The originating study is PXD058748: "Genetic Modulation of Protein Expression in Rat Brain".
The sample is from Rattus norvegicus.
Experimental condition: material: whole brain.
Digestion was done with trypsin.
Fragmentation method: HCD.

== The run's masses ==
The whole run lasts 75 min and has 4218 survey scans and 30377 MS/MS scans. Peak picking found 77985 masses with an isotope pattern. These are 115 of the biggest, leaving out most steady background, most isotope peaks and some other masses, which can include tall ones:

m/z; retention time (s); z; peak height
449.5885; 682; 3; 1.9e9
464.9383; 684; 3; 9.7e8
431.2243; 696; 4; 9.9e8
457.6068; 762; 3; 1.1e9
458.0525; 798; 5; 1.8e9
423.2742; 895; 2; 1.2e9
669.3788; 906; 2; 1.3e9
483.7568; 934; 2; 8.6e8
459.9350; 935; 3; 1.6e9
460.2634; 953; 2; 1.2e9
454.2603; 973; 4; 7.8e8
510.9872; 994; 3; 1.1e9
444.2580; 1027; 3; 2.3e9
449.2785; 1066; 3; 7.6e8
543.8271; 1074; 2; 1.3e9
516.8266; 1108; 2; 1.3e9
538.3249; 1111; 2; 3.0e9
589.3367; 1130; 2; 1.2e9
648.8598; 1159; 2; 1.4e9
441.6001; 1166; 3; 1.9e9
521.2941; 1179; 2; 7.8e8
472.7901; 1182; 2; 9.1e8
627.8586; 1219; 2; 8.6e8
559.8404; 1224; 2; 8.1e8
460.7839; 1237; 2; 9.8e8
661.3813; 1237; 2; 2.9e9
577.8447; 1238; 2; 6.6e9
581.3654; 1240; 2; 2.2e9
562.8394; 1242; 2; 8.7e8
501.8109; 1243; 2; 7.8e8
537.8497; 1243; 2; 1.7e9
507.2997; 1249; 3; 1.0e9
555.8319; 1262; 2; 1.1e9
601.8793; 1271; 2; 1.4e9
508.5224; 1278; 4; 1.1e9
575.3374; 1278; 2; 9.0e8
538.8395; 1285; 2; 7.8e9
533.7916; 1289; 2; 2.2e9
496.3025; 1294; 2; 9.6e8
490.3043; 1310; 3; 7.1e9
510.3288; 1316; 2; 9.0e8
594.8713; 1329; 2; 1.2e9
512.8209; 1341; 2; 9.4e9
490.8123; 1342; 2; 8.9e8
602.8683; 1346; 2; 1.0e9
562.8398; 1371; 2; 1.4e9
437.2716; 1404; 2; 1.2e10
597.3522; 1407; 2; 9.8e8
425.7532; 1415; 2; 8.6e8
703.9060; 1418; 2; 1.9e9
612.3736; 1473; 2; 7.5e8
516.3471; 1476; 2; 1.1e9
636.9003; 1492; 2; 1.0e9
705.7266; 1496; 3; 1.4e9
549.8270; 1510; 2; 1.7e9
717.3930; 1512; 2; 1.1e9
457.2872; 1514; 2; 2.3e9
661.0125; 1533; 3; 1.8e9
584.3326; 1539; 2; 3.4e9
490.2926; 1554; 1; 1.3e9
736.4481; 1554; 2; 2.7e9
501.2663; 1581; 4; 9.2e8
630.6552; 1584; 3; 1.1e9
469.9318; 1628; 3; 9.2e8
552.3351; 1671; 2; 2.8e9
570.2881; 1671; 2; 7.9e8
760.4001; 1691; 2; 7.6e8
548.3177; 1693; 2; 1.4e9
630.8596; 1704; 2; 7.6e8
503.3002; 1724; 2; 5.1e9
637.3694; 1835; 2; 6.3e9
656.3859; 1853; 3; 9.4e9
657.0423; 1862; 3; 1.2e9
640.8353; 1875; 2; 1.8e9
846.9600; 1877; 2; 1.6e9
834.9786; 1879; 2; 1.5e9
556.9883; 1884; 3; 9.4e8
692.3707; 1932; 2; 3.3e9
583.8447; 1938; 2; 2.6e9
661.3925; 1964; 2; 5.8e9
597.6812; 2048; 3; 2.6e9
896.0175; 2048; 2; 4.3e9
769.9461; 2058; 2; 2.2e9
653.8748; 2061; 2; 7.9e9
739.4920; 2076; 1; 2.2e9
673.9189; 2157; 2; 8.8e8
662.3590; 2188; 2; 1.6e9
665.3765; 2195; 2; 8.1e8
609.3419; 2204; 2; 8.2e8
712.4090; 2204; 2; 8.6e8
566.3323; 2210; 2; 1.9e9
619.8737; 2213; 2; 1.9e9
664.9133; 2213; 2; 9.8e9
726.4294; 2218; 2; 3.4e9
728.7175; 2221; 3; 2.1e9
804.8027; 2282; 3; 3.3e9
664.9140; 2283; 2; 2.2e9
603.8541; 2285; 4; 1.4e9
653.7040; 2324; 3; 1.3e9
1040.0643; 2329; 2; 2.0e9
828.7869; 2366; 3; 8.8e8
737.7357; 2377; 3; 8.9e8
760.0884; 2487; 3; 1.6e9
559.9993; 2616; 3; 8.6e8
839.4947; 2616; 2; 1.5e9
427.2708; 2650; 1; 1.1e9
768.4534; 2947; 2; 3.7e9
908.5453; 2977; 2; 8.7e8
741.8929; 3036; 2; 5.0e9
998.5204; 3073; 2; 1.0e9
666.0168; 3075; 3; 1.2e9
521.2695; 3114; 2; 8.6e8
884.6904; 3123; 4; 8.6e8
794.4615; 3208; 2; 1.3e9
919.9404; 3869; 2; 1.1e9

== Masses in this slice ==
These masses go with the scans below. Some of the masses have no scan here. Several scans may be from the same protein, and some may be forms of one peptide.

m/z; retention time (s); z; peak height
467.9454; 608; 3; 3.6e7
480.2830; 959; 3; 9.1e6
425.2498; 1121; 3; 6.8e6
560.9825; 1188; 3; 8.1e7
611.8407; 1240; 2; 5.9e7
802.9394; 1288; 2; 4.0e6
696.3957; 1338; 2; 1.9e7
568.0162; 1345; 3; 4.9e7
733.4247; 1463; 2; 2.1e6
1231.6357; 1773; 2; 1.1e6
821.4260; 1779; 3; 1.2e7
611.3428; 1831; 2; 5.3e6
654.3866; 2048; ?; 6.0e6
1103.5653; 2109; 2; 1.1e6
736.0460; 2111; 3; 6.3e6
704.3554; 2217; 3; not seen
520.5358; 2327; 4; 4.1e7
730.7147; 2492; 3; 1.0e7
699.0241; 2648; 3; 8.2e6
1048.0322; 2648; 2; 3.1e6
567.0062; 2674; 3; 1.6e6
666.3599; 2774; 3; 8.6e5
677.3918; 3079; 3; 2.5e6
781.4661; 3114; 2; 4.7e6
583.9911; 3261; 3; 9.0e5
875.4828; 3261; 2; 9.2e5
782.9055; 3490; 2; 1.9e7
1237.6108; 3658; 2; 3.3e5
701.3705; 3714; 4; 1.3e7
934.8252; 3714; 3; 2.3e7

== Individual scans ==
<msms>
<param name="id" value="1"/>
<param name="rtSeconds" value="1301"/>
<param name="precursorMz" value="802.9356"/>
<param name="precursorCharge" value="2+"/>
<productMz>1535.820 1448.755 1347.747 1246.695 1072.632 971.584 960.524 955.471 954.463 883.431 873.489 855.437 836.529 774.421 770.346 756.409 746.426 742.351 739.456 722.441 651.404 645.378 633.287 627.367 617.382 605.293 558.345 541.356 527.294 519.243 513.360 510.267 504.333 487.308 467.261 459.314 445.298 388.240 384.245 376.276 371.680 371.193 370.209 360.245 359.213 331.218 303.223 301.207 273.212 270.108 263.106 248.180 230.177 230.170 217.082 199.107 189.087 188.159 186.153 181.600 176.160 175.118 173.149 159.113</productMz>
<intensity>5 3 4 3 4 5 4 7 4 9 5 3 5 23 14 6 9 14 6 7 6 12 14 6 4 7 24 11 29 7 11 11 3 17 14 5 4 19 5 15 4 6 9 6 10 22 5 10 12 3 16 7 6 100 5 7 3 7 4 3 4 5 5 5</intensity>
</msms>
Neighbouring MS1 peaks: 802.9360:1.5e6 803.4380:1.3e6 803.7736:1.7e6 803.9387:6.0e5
Best hit: (+229.16)-EC(+57.02)NHLAFQK(+229.16) (99%)
Identified fragments: 230.170 (intact tag); 331.218 (a1); 487.308 (y2-NH3); 376.276 (y1); 770.346 (b4); 633.287 (b3); 742.351 (a4); 359.213 (b1); 883.431 (b5); 519.243 (b2); 722.441 (y4); 605.293 (a3); 651.404 (y3); 954.463 (b6); 504.333 (y2); 855.437 (a5)
Further peaks fit a co-eluting peptide: (+229.16)-ASVASEVSTTSSTSK(+229.16)PPTGR, 3+, precursor 803.44. Ions: 175.118 (y1); 388.240 (b2); 527.294 (y5); 558.345 (b4); 645.378 (b5); 774.421 (b6); 873.489 (b7); 960.524 (b8); 971.584 (y7); 1072.632 (y8); 1246.695 (y10); 1347.747 (y11); 1535.820 (y13)

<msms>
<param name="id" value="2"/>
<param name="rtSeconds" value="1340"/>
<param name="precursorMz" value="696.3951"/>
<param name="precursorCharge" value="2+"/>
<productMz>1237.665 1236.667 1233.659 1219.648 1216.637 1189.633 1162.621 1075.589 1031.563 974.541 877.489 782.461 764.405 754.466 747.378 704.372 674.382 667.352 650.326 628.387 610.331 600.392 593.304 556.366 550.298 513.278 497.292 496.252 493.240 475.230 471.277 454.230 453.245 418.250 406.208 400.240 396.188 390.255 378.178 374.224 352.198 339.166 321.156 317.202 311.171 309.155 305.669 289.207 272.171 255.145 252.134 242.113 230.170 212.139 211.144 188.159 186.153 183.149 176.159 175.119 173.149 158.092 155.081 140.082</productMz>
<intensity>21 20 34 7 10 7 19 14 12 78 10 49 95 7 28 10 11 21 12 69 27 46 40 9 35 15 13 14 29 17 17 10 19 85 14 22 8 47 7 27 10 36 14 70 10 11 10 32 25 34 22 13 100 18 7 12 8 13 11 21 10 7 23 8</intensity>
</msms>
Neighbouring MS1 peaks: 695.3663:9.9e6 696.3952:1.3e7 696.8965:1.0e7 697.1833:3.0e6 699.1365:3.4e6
Best hit: (+229.16)-STPLPGPPGSPR (99%)
Identified fragments: 230.170 (intact tag); 764.405 (y8); 418.250 (b2); 974.541 (y10); 317.202 (b1); 628.387 (b4); 782.461 (b6); 390.255 (a2); 600.392 (a4); 593.304 (y6-NH3); 339.166 (internal PPGS); 255.145 (y2-NH3); 289.207 (a1); 493.240 (internal PGPPGS); 747.378 (y8-NH3); 610.331 (y6); 272.171 (y2); 155.081 (internal PG); 400.240 (b2-H2O); 252.134 (internal PGP); 175.119 (y1); 667.352 (y7); 513.278 (y5); 1075.589 (y11); 496.252 (y5-NH3); 406.208 (internal PGPPG); 242.113 (internal PGS); 497.292 (b3-H2O); 183.149 (internal PL-CO); 650.326 (y7-NH3); 309.155 (internal GPPG); 877.489 (y9); 305.669 (y6^2); 158.092 (y1-NH3); 754.466 (a6); 211.144 (internal PL)

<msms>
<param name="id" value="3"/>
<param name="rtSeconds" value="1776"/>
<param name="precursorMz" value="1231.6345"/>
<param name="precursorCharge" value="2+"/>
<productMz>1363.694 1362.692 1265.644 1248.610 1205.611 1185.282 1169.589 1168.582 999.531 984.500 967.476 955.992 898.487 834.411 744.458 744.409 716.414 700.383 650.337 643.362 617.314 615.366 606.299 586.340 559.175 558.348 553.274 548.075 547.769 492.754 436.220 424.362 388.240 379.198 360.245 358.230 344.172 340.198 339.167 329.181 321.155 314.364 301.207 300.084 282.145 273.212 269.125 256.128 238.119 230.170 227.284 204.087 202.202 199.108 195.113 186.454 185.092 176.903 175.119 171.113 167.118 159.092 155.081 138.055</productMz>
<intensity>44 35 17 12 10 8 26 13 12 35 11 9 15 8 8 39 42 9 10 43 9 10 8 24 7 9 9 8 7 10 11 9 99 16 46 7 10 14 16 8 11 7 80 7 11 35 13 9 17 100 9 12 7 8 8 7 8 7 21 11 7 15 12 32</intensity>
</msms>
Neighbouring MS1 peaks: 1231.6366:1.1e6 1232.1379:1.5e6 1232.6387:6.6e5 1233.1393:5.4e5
Best hit: (+229.16)-ASPTGTPGTTPPPSPGGGVGGAAWR (99%)
Identified fragments: 230.170 (intact tag); 388.240 (b2); 301.207 (b1); 360.245 (a2); 1363.694 (y15 isotope); 643.362 (b5); 716.414 (a6); 744.409 (b6); 273.212 (a1); 984.500 (y11); 1362.692 (y15); 586.340 (b4); 175.119 (y1); 1265.644 (y14); 238.119 (internal PTG-H2O); 339.167 (internal PSPG); 379.198 (internal PPPS); 898.487 (b8); 159.092 (immonium W); 269.125 (internal PGGG); 1168.582 (y13); 999.531 (b9); 1248.610 (y14-NH3); 155.081 (internal PG); 171.113 (internal PT-CO); 282.145 (internal PPS); 967.476 (y11-NH3); 436.220 (internal PPSPG); 344.172 (y2-NH3); 615.366 (a5); 256.128 (internal PTG); 558.348 (a4); 617.314 (y6); 195.113 (internal PP); 185.092 (internal SP); 199.108 (internal PT); 167.118 (internal PP-CO)

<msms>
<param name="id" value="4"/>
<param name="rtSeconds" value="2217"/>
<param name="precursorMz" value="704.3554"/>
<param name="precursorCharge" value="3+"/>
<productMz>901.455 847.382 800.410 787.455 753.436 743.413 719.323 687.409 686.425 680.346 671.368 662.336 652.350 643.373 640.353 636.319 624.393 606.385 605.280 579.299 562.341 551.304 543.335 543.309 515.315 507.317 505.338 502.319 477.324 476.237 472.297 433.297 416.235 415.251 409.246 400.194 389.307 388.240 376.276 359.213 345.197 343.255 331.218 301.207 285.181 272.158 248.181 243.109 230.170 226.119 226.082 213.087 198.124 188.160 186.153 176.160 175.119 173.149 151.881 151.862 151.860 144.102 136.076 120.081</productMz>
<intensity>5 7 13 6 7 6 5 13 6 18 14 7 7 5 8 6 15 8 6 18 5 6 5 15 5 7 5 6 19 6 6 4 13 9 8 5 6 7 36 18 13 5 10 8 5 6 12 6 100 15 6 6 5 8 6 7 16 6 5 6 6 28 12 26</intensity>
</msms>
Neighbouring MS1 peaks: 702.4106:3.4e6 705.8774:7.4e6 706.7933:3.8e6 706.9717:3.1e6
Best hit: (+229.16)-ANQQETEM(+15.99)FYFTK(+229.16) (99%)
Identified fragments: 230.170 (intact tag); 376.276 (y1); 120.081 (immonium F); 477.324 (y2); 624.393 (y3); 543.309 (b3); 671.368 (b4); 800.410 (b5); 136.076 (immonium Y); 415.251 (b2); 606.385 (y3-H2O); 301.207 (b1); 787.455 (y4); 515.315 (a3); 901.455 (b6); 643.373 (a4)

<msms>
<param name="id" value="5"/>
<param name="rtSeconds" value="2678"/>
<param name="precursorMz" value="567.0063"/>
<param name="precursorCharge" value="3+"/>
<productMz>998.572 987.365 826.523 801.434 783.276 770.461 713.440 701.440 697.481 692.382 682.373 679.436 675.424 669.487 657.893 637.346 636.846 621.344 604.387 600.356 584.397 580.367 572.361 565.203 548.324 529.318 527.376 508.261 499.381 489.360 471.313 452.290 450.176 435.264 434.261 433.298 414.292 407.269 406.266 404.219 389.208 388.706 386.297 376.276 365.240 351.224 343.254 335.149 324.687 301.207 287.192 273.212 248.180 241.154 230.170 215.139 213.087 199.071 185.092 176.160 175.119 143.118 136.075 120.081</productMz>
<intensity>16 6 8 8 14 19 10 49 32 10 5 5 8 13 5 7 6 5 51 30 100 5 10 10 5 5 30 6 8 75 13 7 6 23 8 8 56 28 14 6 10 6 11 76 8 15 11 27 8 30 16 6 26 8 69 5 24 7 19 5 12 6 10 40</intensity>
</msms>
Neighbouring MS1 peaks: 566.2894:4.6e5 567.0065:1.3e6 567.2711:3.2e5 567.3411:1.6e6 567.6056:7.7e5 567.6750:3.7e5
Best hit: (+229.16)-ALIGLEGDPDLK(+229.16) (99%)
Identified fragments: 584.397 (b4); 376.276 (y1); 489.360 (y2); 230.170 (intact tag); 414.292 (b2); 604.387 (y3); 701.440 (y4); 697.481 (b5); 301.207 (b1); 527.376 (b3); 213.087 (internal DP); 185.092 (internal DP-CO); 998.572 (b8); 351.224 (y4^2); 669.487 (a5); 386.297 (a2); 499.381 (a3); 826.523 (b6); 273.212 (a1)

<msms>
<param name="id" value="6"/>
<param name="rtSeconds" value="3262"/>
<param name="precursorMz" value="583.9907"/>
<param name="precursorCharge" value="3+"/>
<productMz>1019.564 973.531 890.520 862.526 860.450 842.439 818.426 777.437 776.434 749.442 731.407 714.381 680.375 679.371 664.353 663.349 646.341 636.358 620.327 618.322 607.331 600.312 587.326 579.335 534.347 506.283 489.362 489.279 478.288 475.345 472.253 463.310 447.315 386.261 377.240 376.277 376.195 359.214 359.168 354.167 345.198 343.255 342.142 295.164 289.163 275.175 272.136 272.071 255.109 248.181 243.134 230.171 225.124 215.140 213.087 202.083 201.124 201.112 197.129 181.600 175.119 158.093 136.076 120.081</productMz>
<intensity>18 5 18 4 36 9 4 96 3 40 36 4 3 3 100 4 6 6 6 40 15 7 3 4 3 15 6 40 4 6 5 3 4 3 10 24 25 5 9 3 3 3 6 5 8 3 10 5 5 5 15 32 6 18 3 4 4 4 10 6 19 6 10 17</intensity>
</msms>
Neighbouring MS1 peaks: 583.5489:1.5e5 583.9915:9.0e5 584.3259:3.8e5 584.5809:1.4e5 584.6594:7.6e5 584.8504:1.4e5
Best hit: (+229.16)-FETGLIELELSNR (99%)
Identified fragments: 664.353 (b4); 777.437 (b5); 749.442 (a5); 489.279 (y4); 618.322 (y5); 860.450 (y7); 731.407 (y6); 230.171 (intact tag); 376.195 (y3); 175.119 (y1); 215.140 (internal IE-CO); 1019.564 (b7); 890.520 (b6); 120.081 (immonium F); 506.283 (b2); 607.331 (b3); 243.134 (internal IE); 272.136 (y2-NH3); 377.240 (b1); 359.168 (y3-NH3); 842.439 (y7-H2O); 289.163 (y2); 600.312 (y5-H2O); 636.358 (a4); 225.124 (internal IE-H2O); 646.341 (b4-H2O); 158.093 (y1-NH3); 973.531 (y8); 472.253 (y4-NH3); 202.083 (internal SN); 579.335 (a3); 478.288 (a2); 201.124 (internal LS); 862.526 (a6); 714.381 (y6-NH3)

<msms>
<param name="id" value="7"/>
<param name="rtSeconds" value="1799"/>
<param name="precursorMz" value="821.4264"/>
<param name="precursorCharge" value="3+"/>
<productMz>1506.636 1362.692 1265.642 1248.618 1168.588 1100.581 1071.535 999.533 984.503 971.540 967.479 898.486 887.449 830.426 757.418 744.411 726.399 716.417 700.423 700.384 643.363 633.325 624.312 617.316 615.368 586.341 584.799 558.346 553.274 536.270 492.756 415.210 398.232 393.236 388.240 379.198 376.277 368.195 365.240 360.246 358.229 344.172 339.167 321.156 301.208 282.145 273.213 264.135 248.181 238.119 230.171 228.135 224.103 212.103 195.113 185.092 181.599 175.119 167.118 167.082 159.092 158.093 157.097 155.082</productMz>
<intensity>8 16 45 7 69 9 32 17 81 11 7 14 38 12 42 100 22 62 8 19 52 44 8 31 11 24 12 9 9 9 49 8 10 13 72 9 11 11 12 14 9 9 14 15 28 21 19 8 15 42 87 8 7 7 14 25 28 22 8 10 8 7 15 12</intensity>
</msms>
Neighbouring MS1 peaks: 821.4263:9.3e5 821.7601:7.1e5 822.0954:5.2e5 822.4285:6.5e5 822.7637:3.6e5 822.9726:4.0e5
The same neutral mass as scan 3, at another charge and at about the same time. Shared peaks include scan 3's b8, b9, y1, y6, y11, y13, y14 and y15.
Best hit: (+229.16)-ASPTGTPGTTPPPSPGGGVGGAAWR (99%)
Identified fragments: 744.411 (b6); 230.171 (intact tag); 984.503 (y11); 388.240 (b2); 1168.588 (y13); 716.417 (a6); 643.363 (b5); 492.756 (y11^2); 1265.642 (y14); 633.325 (y14^2); 887.449 (y10); 1071.535 (y12); 617.316 (y6); 301.208 (b1); 185.092 (internal SP); 586.341 (b4); 726.399 (b6-H2O); 175.119 (y1); 282.145 (internal PPS); 273.213 (a1); 999.533 (b9); 1362.692 (y15); 157.097 (internal GV); 360.246 (a2); 195.113 (internal PP); 898.486 (b8); 339.167 (internal PSPG); 155.082 (internal PG); 830.426 (y9); 584.799 (y13^2); 615.368 (a5); 368.195 (internal PGGGV); 971.540 (a9); 167.082 (internal SP-H2O); 536.270 (y12^2); 1100.581 (b10); 344.172 (y2-NH3); 558.346 (a4); 379.198 (internal PPPS); 167.118 (internal PP-CO); 159.092 (immonium W); 415.210 (y3-NH3); 264.135 (internal PPS-H2O); 967.479 (y11-NH3); 212.103 (internal PGG); 158.093 (y1-NH3); 1248.618 (y14-NH3)

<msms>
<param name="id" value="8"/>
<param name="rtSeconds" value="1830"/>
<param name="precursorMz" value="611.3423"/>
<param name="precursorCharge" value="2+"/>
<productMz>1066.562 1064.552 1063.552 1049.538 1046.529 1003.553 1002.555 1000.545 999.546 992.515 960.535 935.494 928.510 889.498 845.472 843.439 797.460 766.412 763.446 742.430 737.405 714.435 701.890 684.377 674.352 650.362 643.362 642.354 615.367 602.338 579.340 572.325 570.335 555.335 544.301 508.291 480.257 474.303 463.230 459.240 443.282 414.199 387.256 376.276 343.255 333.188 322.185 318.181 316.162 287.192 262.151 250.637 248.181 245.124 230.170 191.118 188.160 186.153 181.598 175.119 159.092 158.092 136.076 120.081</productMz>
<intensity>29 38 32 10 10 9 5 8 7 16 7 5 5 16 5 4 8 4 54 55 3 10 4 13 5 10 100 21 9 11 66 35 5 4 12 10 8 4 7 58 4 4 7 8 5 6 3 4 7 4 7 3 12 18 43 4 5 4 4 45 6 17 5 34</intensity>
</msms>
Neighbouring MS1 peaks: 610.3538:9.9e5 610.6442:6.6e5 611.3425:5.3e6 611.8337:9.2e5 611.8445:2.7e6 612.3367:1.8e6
Best hit: (+229.16)-GGDIAVFASR (99%)
Identified fragments: 643.362 (b5); 459.240 (b3); 742.430 (b6); 763.446 (y7); 175.119 (y1); 230.170 (intact tag); 572.325 (b4); 120.081 (immonium F); 245.124 (y2-NH3); 158.092 (y1-NH3); 889.498 (b7); 602.338 (precursor-H2O^2); 650.362 (y6); 714.435 (a6); 615.367 (a5); 480.257 (y4); 316.162 (y3-NH3); 262.151 (y2); 960.535 (b8); 463.230 (y4-NH3); 333.188 (y3); 935.494 (y9); 287.192 (b1); 318.181 (internal AVF)

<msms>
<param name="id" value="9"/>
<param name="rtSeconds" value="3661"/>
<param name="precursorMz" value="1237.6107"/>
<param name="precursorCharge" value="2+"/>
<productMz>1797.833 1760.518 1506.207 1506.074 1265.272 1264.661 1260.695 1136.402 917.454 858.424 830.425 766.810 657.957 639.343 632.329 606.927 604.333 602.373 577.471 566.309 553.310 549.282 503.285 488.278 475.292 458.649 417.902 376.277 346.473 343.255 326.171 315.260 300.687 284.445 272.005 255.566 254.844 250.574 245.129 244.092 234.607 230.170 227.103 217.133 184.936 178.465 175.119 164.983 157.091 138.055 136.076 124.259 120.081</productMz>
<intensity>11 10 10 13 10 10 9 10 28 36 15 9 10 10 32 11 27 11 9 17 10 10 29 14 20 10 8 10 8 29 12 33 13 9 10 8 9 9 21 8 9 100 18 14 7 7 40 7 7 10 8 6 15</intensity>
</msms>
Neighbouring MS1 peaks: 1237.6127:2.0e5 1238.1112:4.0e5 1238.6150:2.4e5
Best hit: (+229.16)-LC(+57.02)EPEVLGSVEDTYSPFFR (90%)
Identified fragments: 230.170 (intact tag); 175.119 (y1); 858.424 (b5); 315.260 (a1); 632.329 (b3); 343.255 (b1); 503.285 (b2); 917.454 (y7); 604.333 (a3); 475.292 (a2); 566.309 (y4); 120.081 (immonium F); 830.425 (a5); 326.171 (internal PEV); 549.282 (y4-NH3); 136.076 (immonium Y)

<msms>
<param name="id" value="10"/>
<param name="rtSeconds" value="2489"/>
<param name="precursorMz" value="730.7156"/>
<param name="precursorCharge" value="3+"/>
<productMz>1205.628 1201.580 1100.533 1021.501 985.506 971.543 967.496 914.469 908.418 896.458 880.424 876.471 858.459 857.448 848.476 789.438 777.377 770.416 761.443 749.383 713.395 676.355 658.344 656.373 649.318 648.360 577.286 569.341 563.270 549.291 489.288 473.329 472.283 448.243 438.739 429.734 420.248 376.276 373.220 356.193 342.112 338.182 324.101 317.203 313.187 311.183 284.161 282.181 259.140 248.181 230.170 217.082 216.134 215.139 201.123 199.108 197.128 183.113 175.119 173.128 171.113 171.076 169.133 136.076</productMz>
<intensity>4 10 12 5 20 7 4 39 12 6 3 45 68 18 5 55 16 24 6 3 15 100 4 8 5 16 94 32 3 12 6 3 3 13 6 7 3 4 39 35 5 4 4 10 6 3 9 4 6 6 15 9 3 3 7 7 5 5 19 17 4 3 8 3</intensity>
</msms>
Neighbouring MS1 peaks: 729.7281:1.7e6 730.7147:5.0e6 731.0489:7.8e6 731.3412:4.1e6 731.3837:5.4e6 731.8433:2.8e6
Best hit: (+229.16)-SMEVLSITDAGSGGSPVPTR (99%)
Identified fragments: 676.355 (b4); 577.286 (b3); 858.459 (b6-H2O); 789.438 (b5); 876.471 (b6); 914.469 (y10); 373.220 (y3); 356.193 (y3-NH3); 569.341 (y5); 770.416 (y8); 985.506 (y11); 175.119 (y1); 857.448 (y9); 173.128 (internal LS-CO); 648.360 (a4); 230.170 (intact tag); 713.395 (y7); 448.243 (b2); 1100.533 (y12); 549.291 (a3); 1201.580 (y13); 317.203 (b1); 217.082 (internal TD); 284.161 (internal SPV); 169.133 (internal PV-CO); 656.373 (y6); 199.108 (internal PT); 971.543 (b7-H2O); 201.123 (internal LS); 259.140 (y2-NH3); 761.443 (a5); 896.458 (y10-H2O); 197.128 (internal PV); 183.113 (internal LS-H2O); 848.476 (a6); 649.318 (y14-NH3^2); 1205.628 (b9); 658.344 (b4-H2O); 967.496 (y11-H2O); 171.113 (internal PT-CO); 420.248 (a2); 215.139 (internal IT); 749.383 (y16-NH3^2)

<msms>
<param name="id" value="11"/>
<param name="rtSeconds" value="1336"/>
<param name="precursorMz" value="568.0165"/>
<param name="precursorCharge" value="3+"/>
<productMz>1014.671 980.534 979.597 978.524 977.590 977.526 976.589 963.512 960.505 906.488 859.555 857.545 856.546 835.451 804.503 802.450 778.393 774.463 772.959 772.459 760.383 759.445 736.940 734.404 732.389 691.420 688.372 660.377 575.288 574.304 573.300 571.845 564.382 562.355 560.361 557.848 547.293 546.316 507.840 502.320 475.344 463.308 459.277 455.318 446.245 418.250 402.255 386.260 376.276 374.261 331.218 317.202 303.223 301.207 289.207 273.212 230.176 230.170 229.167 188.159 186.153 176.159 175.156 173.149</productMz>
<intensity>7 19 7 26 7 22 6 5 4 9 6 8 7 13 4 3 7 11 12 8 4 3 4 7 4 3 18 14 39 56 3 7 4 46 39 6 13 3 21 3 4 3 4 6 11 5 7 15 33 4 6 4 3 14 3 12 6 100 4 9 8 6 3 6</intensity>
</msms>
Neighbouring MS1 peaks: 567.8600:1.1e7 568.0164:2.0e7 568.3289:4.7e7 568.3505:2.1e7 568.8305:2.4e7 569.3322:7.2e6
Best hit: (+229.16)-SEEIPK(+229.16)PSK(+229.16) (99%)
Identified fragments: 230.170 (intact tag); 560.361 (y3); 575.288 (b3); 376.276 (y1); 507.840 (y5^2); 688.372 (b4); 660.377 (a4); 547.293 (a3); 446.245 (b2); 1014.671 (y5); 571.845 (b6^2); 418.250 (a2); 317.202 (b1); 564.382 (y6^2); 463.308 (y2); 289.207 (a1)

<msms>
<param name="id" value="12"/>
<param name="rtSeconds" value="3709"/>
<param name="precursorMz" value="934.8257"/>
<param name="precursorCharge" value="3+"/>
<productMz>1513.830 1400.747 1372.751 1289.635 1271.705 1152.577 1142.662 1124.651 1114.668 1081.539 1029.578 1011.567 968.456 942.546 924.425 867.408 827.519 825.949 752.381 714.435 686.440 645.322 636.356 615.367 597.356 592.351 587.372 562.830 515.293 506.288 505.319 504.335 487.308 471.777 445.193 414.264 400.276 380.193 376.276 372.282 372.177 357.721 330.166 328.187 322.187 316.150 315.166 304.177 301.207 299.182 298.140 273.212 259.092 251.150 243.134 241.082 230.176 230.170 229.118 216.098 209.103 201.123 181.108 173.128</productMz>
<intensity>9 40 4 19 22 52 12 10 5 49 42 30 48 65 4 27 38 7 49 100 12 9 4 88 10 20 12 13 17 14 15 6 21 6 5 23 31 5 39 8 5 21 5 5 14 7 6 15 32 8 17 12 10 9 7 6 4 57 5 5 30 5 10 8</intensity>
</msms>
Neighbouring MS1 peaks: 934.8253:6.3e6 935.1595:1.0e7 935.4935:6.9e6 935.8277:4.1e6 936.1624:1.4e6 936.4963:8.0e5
Best hit: (+229.16)-AVSQVLDSLEEIHALTDC(+57.02)SEK(+229.16) (99%)
Identified fragments: 714.435 (b5); 615.367 (b4); 942.546 (b7); 230.170 (intact tag); 1152.577 (y8); 752.381 (y4); 1081.539 (y7); 968.456 (y6); 1029.578 (b8); 1400.747 (b11); 376.276 (y1); 827.519 (b6); 301.207 (b1); 400.276 (b2); 209.103 (internal HA); 1011.567 (b8-H2O); 867.408 (y5); 1271.705 (b10); 487.308 (b3); 592.351 (y3); 1289.635 (y9); 298.140 (internal LDS-H2O); 505.319 (y2); 322.187 (internal IHA); 686.440 (a5); 273.212 (a1); 587.372 (a4); 1142.662 (b9); 181.108 (internal HA-CO); 259.092 (internal EE); 1124.651 (b9-H2O); 597.356 (b4-H2O); 645.322 (y9^2); 251.150 (internal IH); 1513.830 (b12); 372.282 (a2); 173.128 (internal SL-CO); 243.134 (internal LE); 825.949 (b13^2); 316.150 (internal LDS); 315.166 (internal VSQ); 241.082 (internal EE-H2O); 216.098 (internal SQ); 229.118 (internal LD); 330.166 (internal SLE); 380.193 (internal EIH); 445.193 (internal DSLE); 1114.668 (a9); 201.123 (internal SL); 328.187 (internal VLD); 372.177 (internal LEE); 1372.751 (a11)

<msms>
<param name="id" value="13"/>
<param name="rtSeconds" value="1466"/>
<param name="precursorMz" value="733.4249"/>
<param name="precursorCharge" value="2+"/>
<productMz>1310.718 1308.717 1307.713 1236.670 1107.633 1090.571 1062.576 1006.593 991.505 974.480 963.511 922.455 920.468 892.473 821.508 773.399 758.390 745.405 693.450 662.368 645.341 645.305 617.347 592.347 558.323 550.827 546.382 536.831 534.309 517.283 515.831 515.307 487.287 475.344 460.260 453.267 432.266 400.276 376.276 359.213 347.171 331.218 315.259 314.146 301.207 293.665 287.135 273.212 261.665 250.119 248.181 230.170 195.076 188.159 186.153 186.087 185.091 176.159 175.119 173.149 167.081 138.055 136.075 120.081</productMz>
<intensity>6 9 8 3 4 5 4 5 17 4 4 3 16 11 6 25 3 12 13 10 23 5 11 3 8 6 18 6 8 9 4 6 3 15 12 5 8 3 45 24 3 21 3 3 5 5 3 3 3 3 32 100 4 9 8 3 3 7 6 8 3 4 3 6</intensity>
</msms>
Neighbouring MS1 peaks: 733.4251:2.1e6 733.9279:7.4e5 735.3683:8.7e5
Best hit: (+229.16)-ETGQQFAVK(+229.16) (99%)
Identified fragments: 230.170 (intact tag); 376.276 (y1); 773.399 (b5); 359.213 (b1); 645.341 (b4); 331.218 (a1); 546.382 (y3); 991.505 (b7); 920.468 (b6); 475.344 (y2); 693.450 (y4); 460.260 (b2); 745.405 (a5); 617.347 (a4); 892.473 (a6); 517.283 (b3); 432.266 (a2); 821.508 (y5); 120.081 (immonium F); 1090.571 (b8); 1006.593 (y7); 1107.633 (y8); 974.480 (b7-NH3); 963.511 (a7); 1062.576 (a8); 287.135 (internal TGQ); 314.146 (internal GQQ); 186.087 (internal GQ); 347.171 (internal QFA)

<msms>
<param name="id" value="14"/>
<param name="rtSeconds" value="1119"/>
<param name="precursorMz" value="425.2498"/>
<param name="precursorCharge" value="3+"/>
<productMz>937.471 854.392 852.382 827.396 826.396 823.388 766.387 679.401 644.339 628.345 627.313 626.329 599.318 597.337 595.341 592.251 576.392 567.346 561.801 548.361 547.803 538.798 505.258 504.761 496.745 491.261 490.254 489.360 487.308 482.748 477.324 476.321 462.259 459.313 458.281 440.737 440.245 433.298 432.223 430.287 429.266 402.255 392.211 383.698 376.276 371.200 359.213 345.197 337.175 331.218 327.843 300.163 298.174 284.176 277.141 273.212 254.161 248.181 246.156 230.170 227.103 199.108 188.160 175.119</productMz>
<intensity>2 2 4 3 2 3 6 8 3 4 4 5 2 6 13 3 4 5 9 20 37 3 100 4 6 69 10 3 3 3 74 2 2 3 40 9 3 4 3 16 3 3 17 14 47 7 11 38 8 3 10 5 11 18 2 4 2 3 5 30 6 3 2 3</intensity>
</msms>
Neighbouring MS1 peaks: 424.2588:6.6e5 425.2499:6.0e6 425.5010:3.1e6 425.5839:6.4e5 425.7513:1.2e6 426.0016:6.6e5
Best hit: (+229.16)-DIHMATK(+229.16) (99%)
Identified fragments: 477.324 (y2); 376.276 (y1); 458.281 (b2); 345.197 (b1); 230.170 (intact tag); 548.361 (y3); 430.287 (a2); 595.341 (b3); 298.174 (b3^2); 679.401 (y4); 567.346 (a3); 459.313 (y2-H2O)

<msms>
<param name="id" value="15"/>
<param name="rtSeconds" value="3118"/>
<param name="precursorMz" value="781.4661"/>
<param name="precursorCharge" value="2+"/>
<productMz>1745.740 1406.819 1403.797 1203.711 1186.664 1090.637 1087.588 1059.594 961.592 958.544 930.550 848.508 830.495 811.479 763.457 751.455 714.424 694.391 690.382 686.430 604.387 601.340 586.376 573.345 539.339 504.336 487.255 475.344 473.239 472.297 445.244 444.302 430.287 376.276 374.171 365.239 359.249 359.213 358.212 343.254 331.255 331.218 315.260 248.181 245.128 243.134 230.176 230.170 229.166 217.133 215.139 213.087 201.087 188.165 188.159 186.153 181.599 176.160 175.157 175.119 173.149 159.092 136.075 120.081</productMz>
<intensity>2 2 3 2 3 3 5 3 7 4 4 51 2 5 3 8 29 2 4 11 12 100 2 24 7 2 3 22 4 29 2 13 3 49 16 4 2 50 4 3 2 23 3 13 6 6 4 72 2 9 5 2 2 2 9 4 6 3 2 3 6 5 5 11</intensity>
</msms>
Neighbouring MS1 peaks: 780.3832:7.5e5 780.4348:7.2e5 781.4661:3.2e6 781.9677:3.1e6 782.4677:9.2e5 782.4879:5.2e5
Best hit: (+229.16)-ELELPFEVK(+229.16) (99%)
Identified fragments: 601.340 (b3); 230.170 (intact tag); 848.508 (y5); 359.213 (b1); 376.276 (y1); 472.297 (b2); 714.424 (b4); 573.345 (a3); 331.218 (a1); 475.344 (y2); 374.171 (internal PFE); 444.302 (a2); 604.387 (y3); 120.081 (immonium F); 686.430 (a4); 217.133 (internal PF-CO); 751.455 (y4); 961.592 (y6); 245.128 (internal PF); 243.134 (internal LE); 1087.588 (b7); 811.479 (b5); 215.139 (internal LE-CO); 473.239 (internal PFEV); 930.550 (a6); 958.544 (b6); 358.212 (internal LPF); 1059.594 (a7); 487.255 (internal ELPF); 1186.664 (b8); 1090.637 (y7); 1203.711 (y8); 586.376 (y3-H2O); 830.495 (y5-H2O); 359.249 (y1-NH3)

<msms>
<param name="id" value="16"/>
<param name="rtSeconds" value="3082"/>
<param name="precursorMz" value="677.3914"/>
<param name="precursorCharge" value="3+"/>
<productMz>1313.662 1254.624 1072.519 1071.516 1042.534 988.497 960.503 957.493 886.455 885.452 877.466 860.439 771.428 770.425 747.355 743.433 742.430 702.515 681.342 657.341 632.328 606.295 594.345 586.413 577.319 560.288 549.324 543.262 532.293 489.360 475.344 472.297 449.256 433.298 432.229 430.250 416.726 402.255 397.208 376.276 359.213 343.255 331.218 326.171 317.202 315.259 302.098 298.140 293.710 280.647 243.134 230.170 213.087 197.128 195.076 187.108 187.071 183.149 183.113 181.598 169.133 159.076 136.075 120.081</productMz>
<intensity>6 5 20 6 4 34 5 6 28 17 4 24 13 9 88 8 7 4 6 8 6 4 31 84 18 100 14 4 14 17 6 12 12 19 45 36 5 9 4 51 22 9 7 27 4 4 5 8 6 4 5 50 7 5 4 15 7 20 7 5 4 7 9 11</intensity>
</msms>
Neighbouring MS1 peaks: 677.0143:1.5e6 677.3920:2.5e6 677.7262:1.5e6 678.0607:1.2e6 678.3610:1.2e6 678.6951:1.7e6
Best hit: (+229.16)-IEC(+57.02)DIQLETIPLK(+229.16) (99%)
Identified fragments: 747.355 (b4); 586.413 (y3); 376.276 (y1); 230.170 (intact tag); 988.497 (b6); 860.439 (b5); 489.360 (y2); 771.428 (y11-NH3^2); 472.297 (b2); 343.255 (b1); 1313.662 (b9-H2O); 632.328 (b3); 293.710 (y3^2); 960.503 (a6); 315.259 (a1)

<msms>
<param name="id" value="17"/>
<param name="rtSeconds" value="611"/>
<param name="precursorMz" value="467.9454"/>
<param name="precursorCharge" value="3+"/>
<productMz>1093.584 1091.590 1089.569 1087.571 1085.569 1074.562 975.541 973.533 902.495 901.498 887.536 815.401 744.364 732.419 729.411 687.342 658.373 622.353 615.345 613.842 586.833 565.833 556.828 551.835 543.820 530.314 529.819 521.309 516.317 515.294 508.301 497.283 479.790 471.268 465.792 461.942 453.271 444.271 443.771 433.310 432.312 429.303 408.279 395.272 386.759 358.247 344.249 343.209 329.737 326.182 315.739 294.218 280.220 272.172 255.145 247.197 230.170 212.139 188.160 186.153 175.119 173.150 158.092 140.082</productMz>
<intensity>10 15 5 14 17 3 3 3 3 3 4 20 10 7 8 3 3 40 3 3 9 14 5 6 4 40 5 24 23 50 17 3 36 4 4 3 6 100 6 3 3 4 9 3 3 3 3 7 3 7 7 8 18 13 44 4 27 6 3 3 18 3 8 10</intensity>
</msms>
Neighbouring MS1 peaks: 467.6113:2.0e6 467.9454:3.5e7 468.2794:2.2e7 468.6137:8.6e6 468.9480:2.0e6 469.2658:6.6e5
Best hit: (+229.16)-K(+229.16)AGGDATAPR (99%)
Identified fragments: 444.271 (b5^2); 515.294 (y5); 255.145 (y2-NH3); 530.314 (b7^2); 479.790 (b6^2); 230.170 (intact tag); 521.309 (b7-H2O^2); 815.401 (y9); 175.119 (y1); 565.833 (b8^2); 272.172 (y2); 744.364 (y8); 158.092 (y1-NH3); 294.218 (b1^2); 326.182 (y3-NH3); 343.209 (y3); 556.828 (b8-H2O^2); 887.536 (b5); 386.759 (b4^2); 329.737 (b2^2); 497.283 (y5-H2O); 461.942 (precursor-H2O^3); 358.247 (b3^2); 687.342 (y7)

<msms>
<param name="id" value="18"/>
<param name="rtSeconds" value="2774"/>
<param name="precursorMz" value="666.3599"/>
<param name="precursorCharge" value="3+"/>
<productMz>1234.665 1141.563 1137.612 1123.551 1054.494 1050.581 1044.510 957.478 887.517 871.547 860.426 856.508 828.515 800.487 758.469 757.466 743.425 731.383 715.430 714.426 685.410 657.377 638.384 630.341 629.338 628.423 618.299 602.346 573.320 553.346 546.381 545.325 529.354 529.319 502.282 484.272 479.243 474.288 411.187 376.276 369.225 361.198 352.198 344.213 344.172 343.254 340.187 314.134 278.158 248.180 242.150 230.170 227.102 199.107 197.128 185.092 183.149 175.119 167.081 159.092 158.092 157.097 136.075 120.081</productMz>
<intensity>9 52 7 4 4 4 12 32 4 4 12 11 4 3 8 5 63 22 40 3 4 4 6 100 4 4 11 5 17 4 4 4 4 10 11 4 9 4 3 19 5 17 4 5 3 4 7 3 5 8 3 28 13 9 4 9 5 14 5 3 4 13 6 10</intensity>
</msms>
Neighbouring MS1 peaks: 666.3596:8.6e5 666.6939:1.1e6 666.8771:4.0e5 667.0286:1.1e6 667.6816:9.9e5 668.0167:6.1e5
Best hit: (+229.16)-NGTAGLIPSPELQEWR (99%)
Identified fragments: 630.341 (b5); 743.425 (b6); 1141.563 (y9); 715.430 (a6); 957.478 (y7); 230.170 (intact tag); 731.383 (y5); 361.198 (y2); 573.320 (b4); 175.119 (y1); 157.097 (internal PS-CO); 227.102 (internal PE); 860.426 (y6); 1044.510 (y8); 502.282 (b3); 618.299 (y4); 856.508 (b7); 479.243 (y7^2); 199.107 (internal PE-CO); 185.092 (internal PS); 340.187 (internal PEL); 167.081 (internal PS-H2O); 344.213 (b1); 602.346 (a5); 545.325 (a4); 1123.551 (y9-H2O); 484.272 (b3-H2O); 158.092 (y1-NH3); 474.288 (a3); 828.515 (a7); 344.172 (y2-NH3); 159.092 (immonium W); 314.134 (internal SPE); 242.150 (internal LQ); 411.187 (internal PSPE)

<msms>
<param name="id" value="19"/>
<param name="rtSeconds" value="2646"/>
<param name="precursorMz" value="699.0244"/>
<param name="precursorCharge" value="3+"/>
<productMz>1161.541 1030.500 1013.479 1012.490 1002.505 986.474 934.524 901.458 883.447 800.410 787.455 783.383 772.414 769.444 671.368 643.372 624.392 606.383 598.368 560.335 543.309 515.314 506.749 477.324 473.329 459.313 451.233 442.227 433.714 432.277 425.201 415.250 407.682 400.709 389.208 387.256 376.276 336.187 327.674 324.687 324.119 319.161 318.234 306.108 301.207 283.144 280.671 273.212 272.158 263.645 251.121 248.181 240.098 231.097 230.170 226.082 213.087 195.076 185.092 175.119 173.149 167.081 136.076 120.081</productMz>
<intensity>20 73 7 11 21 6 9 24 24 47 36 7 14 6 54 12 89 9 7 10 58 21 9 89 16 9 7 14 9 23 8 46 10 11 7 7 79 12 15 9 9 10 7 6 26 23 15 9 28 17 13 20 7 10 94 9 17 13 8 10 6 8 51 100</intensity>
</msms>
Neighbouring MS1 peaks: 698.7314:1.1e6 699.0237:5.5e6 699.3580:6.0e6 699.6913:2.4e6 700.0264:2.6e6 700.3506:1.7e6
Against scan 4, the neutral mass is about 15.99 Da lighter. Recurring here: scan 4's b3, b4, b5, b6, y1, y2, y3 and y4.
Best hit: (+229.16)-ANQQETEMFYFTK(+229.16) (99%)
Identified fragments: 120.081 (immonium F); 230.170 (intact tag); 477.324 (y2); 624.392 (y3); 376.276 (y1); 1030.500 (b7); 543.309 (b3); 671.368 (b4); 136.076 (immonium Y); 800.410 (b5); 415.250 (b2); 787.455 (y4); 301.207 (b1); 883.447 (b6-H2O); 901.458 (b6); 1002.505 (a7); 515.314 (a3); 1161.541 (b8); 213.087 (internal ET-H2O); 772.414 (a5); 643.372 (a4); 1012.490 (b7-H2O); 231.097 (internal ET); 606.383 (y3-H2O); 273.212 (a1); 934.524 (y5); 459.313 (y2-H2O); 783.383 (b5-NH3); 1013.479 (b7-NH3); 387.256 (a2); 769.444 (y4-H2O)

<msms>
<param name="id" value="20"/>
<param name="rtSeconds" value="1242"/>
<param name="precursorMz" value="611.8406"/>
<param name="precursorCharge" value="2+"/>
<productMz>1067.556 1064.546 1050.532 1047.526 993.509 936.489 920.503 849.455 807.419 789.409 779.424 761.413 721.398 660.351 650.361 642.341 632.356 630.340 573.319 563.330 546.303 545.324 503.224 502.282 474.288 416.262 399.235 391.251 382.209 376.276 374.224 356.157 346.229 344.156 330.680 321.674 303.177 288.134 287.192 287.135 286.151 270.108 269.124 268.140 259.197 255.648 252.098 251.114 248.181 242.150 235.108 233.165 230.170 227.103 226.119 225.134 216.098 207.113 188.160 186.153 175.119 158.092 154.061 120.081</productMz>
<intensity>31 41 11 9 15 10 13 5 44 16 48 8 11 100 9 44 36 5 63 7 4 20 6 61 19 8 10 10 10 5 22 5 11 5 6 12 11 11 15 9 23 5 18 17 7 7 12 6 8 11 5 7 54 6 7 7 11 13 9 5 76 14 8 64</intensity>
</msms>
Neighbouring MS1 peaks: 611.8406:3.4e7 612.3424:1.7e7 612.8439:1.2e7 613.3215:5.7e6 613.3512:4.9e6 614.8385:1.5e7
Best hit: (+229.16)-GSQASFLQR (99%)
Identified fragments: 660.351 (b5); 175.119 (y1); 120.081 (immonium F); 573.319 (b4); 502.282 (b3); 230.170 (intact tag); 779.424 (a6); 807.419 (b6); 642.341 (b5-H2O); 632.356 (y5-H2O); 286.151 (y2-NH3); 374.224 (b2); 545.324 (a4); 474.288 (a3); 269.124 (internal SQA-H2O); 789.409 (b6-H2O); 287.192 (b1); 158.092 (y1-NH3); 207.113 (internal SF-CO); 920.503 (b7); 721.398 (y6); 303.177 (y2); 346.229 (a2); 216.098 (internal SQ); 242.150 (internal LQ); 936.489 (y8); 399.235 (y3-NH3); 650.361 (y5); 287.135 (internal SQA); 416.262 (y3); 563.330 (y4); 259.197 (a1); 235.108 (internal SF); 849.455 (y7); 546.303 (y4-NH3)

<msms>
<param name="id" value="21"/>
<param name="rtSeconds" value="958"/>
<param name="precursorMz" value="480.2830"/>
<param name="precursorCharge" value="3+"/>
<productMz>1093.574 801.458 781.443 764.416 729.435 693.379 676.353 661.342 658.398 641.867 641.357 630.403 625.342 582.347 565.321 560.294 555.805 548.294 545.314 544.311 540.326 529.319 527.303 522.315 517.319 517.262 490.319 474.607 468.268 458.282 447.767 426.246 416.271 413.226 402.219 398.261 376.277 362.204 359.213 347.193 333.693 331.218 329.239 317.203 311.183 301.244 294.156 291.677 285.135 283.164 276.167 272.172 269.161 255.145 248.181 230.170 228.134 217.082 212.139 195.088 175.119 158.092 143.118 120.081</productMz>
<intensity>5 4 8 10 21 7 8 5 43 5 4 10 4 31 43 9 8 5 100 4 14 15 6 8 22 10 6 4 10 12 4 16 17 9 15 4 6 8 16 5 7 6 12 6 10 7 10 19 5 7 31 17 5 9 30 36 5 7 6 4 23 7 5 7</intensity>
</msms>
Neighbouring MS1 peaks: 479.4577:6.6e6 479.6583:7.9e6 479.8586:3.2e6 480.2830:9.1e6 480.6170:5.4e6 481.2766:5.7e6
Best hit: (+229.16)-VSEIAQPGRPR (99%)
Identified fragments: 545.314 (b3); 565.321 (y5-NH3); 658.398 (b4); 230.170 (intact tag); 582.347 (y5); 175.119 (y1); 517.319 (a3); 729.435 (b5); 291.677 (y5^2); 272.172 (y2); 416.271 (b2); 329.239 (b1); 764.416 (y7-NH3); 630.403 (a4); 468.268 (y4-NH3); 311.183 (internal PGR); 255.145 (y2-NH3); 781.443 (y7); 555.805 (y10^2); 693.379 (y6-NH3); 301.244 (a1); 158.092 (y1-NH3); 217.082 (internal SE); 283.164 (y5-NH3^2); 527.303 (b3-H2O); 347.193 (y6-NH3^2); 1093.574 (y10-NH3); 447.767 (y8^2); 398.261 (b2-H2O); 474.607 (precursor-NH3^3)

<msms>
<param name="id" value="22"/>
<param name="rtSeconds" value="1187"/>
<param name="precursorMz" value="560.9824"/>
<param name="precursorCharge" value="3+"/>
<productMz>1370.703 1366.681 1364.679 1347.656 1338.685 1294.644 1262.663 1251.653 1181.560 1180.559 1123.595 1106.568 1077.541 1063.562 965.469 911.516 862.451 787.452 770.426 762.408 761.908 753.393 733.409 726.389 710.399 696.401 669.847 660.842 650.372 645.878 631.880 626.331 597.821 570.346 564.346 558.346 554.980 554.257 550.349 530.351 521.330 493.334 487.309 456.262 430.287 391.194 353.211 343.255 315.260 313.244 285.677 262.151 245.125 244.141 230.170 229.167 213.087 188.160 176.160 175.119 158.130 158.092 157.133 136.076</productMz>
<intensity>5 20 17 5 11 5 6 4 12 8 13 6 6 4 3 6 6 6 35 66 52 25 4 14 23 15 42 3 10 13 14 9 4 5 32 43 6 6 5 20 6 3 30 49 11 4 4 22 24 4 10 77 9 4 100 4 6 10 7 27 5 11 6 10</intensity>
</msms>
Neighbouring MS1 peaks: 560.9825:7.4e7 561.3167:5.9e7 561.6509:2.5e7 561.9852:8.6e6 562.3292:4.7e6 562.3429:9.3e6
Best hit: (+229.16)-ISGAPDK(+229.16)YESR (99%)
Identified fragments: 230.170 (intact tag); 262.151 (y2); 456.262 (y5^2); 558.346 (b4); 669.847 (y10^2); 770.426 (b6); 564.346 (b7^2); 487.309 (b3); 175.119 (y1); 315.260 (a1); 710.399 (b9^2); 343.255 (b1); 530.351 (a4); 645.878 (b8^2); 1123.595 (y7); 1338.685 (y10); 158.092 (y1-NH3); 430.287 (b2); 136.076 (immonium Y); 650.372 (internal K(+229.16)YE); 245.125 (y2-NH3); 626.331 (y9^2); 911.516 (y5); 862.451 (internal PDK(+229.16)YE); 554.980 (precursor-H2O^3); 554.257 (y4); 213.087 (internal PD); 1106.568 (y7-NH3); 521.330 (internal K(+229.16)Y); 570.346 (internal PDK(+229.16)); 391.194 (y3); 597.821 (y8^2); 244.141 (y2-H2O); 1251.653 (y9); 733.409 (internal PDK(+229.16)Y); 660.842 (y10-H2O^2); 493.334 (internal K(+229.16)Y-CO)

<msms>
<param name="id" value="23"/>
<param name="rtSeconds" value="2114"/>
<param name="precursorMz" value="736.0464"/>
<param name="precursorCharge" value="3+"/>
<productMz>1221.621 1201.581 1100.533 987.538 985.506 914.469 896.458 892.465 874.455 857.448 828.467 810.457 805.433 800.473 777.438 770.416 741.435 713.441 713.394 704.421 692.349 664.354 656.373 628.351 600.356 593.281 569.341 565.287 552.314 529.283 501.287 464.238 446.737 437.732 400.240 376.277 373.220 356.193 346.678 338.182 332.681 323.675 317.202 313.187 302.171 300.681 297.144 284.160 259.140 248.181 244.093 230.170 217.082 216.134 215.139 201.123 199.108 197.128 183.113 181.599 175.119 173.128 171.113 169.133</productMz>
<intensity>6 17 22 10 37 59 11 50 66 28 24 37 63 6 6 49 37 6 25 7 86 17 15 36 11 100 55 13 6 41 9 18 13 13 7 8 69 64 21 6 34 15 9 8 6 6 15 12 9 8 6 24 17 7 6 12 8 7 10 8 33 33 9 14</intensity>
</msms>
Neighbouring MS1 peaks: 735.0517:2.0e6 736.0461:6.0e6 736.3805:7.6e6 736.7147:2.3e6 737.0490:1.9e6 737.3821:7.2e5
Compared with scan 10, the neutral mass is about 15.99 Da heavier. The peaks in common include that scan's y6, y7, y8, y9, y10, y11, y12 and y13. Moved by the same mass: scan 10's b2 to 464.238, b3 to 593.281, b4 to 692.349, b5 to 805.433, b6 to 892.465.
Best hit: (+229.16)-SM(+15.99)EVLSITDAGSGGSPVPTR (99%)
Identified fragments: 593.281 (b3); 692.349 (b4); 373.220 (y3); 874.455 (b6-H2O); 356.193 (y3-NH3); 805.433 (b5); 914.469 (y10); 569.341 (y5); 892.465 (b6); 770.416 (y8); 529.283 (b3-CH4SO); 985.506 (y11); 741.435 (b5-CH4SO); 628.351 (b4-CH4SO); 173.128 (internal LS-CO); 175.119 (y1); 857.448 (y9); 713.394 (y7); 230.170 (intact tag); 828.467 (b6-CH4SO); 1100.533 (y12); 464.238 (b2); 217.082 (internal TD); 664.354 (a4); 1201.581 (y13); 656.373 (y6); 169.133 (internal PV-CO); 565.287 (a3); 284.160 (internal SPV); 201.123 (internal LS); 896.458 (y10-H2O); 987.538 (b7-H2O); 183.113 (internal LS-H2O); 259.140 (y2-NH3); 171.113 (internal PT-CO); 317.202 (b1); 199.108 (internal PT); 197.128 (internal PV); 400.240 (b2-CH4SO); 302.171 (internal SIT); 215.139 (internal IT); 244.093 (internal DAG); 552.314 (y5-NH3); 777.438 (a5); 1221.621 (b9)

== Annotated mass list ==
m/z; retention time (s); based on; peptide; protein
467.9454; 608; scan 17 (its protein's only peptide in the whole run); (+229.16)-K(+229.16)AGGDATAPR; Rpl6 (rests on one peptide)
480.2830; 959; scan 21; (+229.16)-VSEIAQPGRPR; Bltp1
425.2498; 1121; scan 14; (+229.16)-DIHMATK(+229.16); Bltp1
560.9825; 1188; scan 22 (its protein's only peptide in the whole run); (+229.16)-ISGAPDK(+229.16)YESR; Rat myelin-associated glycoprotein (S-MAG) C-term (Q6LBV1) (rests on one peptide)
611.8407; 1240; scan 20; (+229.16)-GSQASFLQR; Hcn2
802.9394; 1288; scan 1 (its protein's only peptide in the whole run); (+229.16)-EC(+57.02)NHLAFQK(+229.16); Naxd (rests on one peptide)
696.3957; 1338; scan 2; (+229.16)-STPLPGPPGSPR; Brsk1
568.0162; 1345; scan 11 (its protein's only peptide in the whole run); (+229.16)-SEEIPK(+229.16)PSK(+229.16); Pir (rests on one peptide)
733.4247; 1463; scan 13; (+229.16)-ETGQQFAVK(+229.16); Cask
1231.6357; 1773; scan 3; (+229.16)-ASPTGTPGTTPPPSPGGGVGGAAWR; Brsk1
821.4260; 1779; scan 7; (+229.16)-ASPTGTPGTTPPPSPGGGVGGAAWR; Brsk1
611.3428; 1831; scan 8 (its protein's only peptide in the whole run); (+229.16)-GGDIAVFASR; Prickle2 (rests on one peptide)
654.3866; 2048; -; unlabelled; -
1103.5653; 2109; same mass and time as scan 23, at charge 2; (+229.16)-SM(+15.99)EVLSITDAGSGGSPVPTR; Brsk1
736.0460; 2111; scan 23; (+229.16)-SM(+15.99)EVLSITDAGSGGSPVPTR; Brsk1
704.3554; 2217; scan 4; (+229.16)-ANQQETEM(+15.99)FYFTK(+229.16); Srgap3
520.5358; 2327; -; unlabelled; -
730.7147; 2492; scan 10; (+229.16)-SMEVLSITDAGSGGSPVPTR; Brsk1
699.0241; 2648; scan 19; (+229.16)-ANQQETEMFYFTK(+229.16); Srgap3
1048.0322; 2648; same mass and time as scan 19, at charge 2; (+229.16)-ANQQETEMFYFTK(+229.16); Srgap3
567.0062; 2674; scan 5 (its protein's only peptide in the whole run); (+229.16)-ALIGLEGDPDLK(+229.16); Gtf3c1 (rests on one peptide)
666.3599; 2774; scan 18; (+229.16)-NGTAGLIPSPELQEWR; Cask
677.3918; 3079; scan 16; (+229.16)-IEC(+57.02)DIQLETIPLK(+229.16); Vps13d
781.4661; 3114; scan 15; (+229.16)-ELELPFEVK(+229.16); Vps13d
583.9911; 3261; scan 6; (+229.16)-FETGLIELELSNR; Bltp1
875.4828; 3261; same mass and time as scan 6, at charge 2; (+229.16)-FETGLIELELSNR; Bltp1
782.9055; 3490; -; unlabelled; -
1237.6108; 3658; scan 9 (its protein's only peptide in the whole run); (+229.16)-LC(+57.02)EPEVLGSVEDTYSPFFR; Zc3h14 (rests on one peptide)
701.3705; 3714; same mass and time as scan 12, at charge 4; (+229.16)-AVSQVLDSLEEIHALTDC(+57.02)SEK(+229.16); Cask
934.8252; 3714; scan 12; (+229.16)-AVSQVLDSLEEIHALTDC(+57.02)SEK(+229.16); Cask

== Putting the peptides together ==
- Scans 2, 3, 7, 10 and 23: 3 peptides of Serine/threonine-protein kinase BRSK1 (Brsk1, B2DD29). These scans cover residues 399-418, 499-510 and 526-550 of its 778 residues.
- Scans 6, 14 and 21: 3 peptides of Bridge-like lipid transfer protein family member 1 (Bltp1, F1LVK0). These scans cover residues 368-378, 3161-3173 and 3288-3294 of its 5042 residues.
- Scans 12, 13 and 18: 3 peptides of Peripheral plasma membrane protein CASK (Cask, Q62915). These scans cover residues 33-41, 346-366 and 654-669 of its 909 residues.
- Scans 15 and 16: 2 peptides of Vacuolar protein sorting 13 homolog D (Vps13d, A0A8I6GHP9). These scans cover residues 49-57 and 266-278 of its 4390 residues.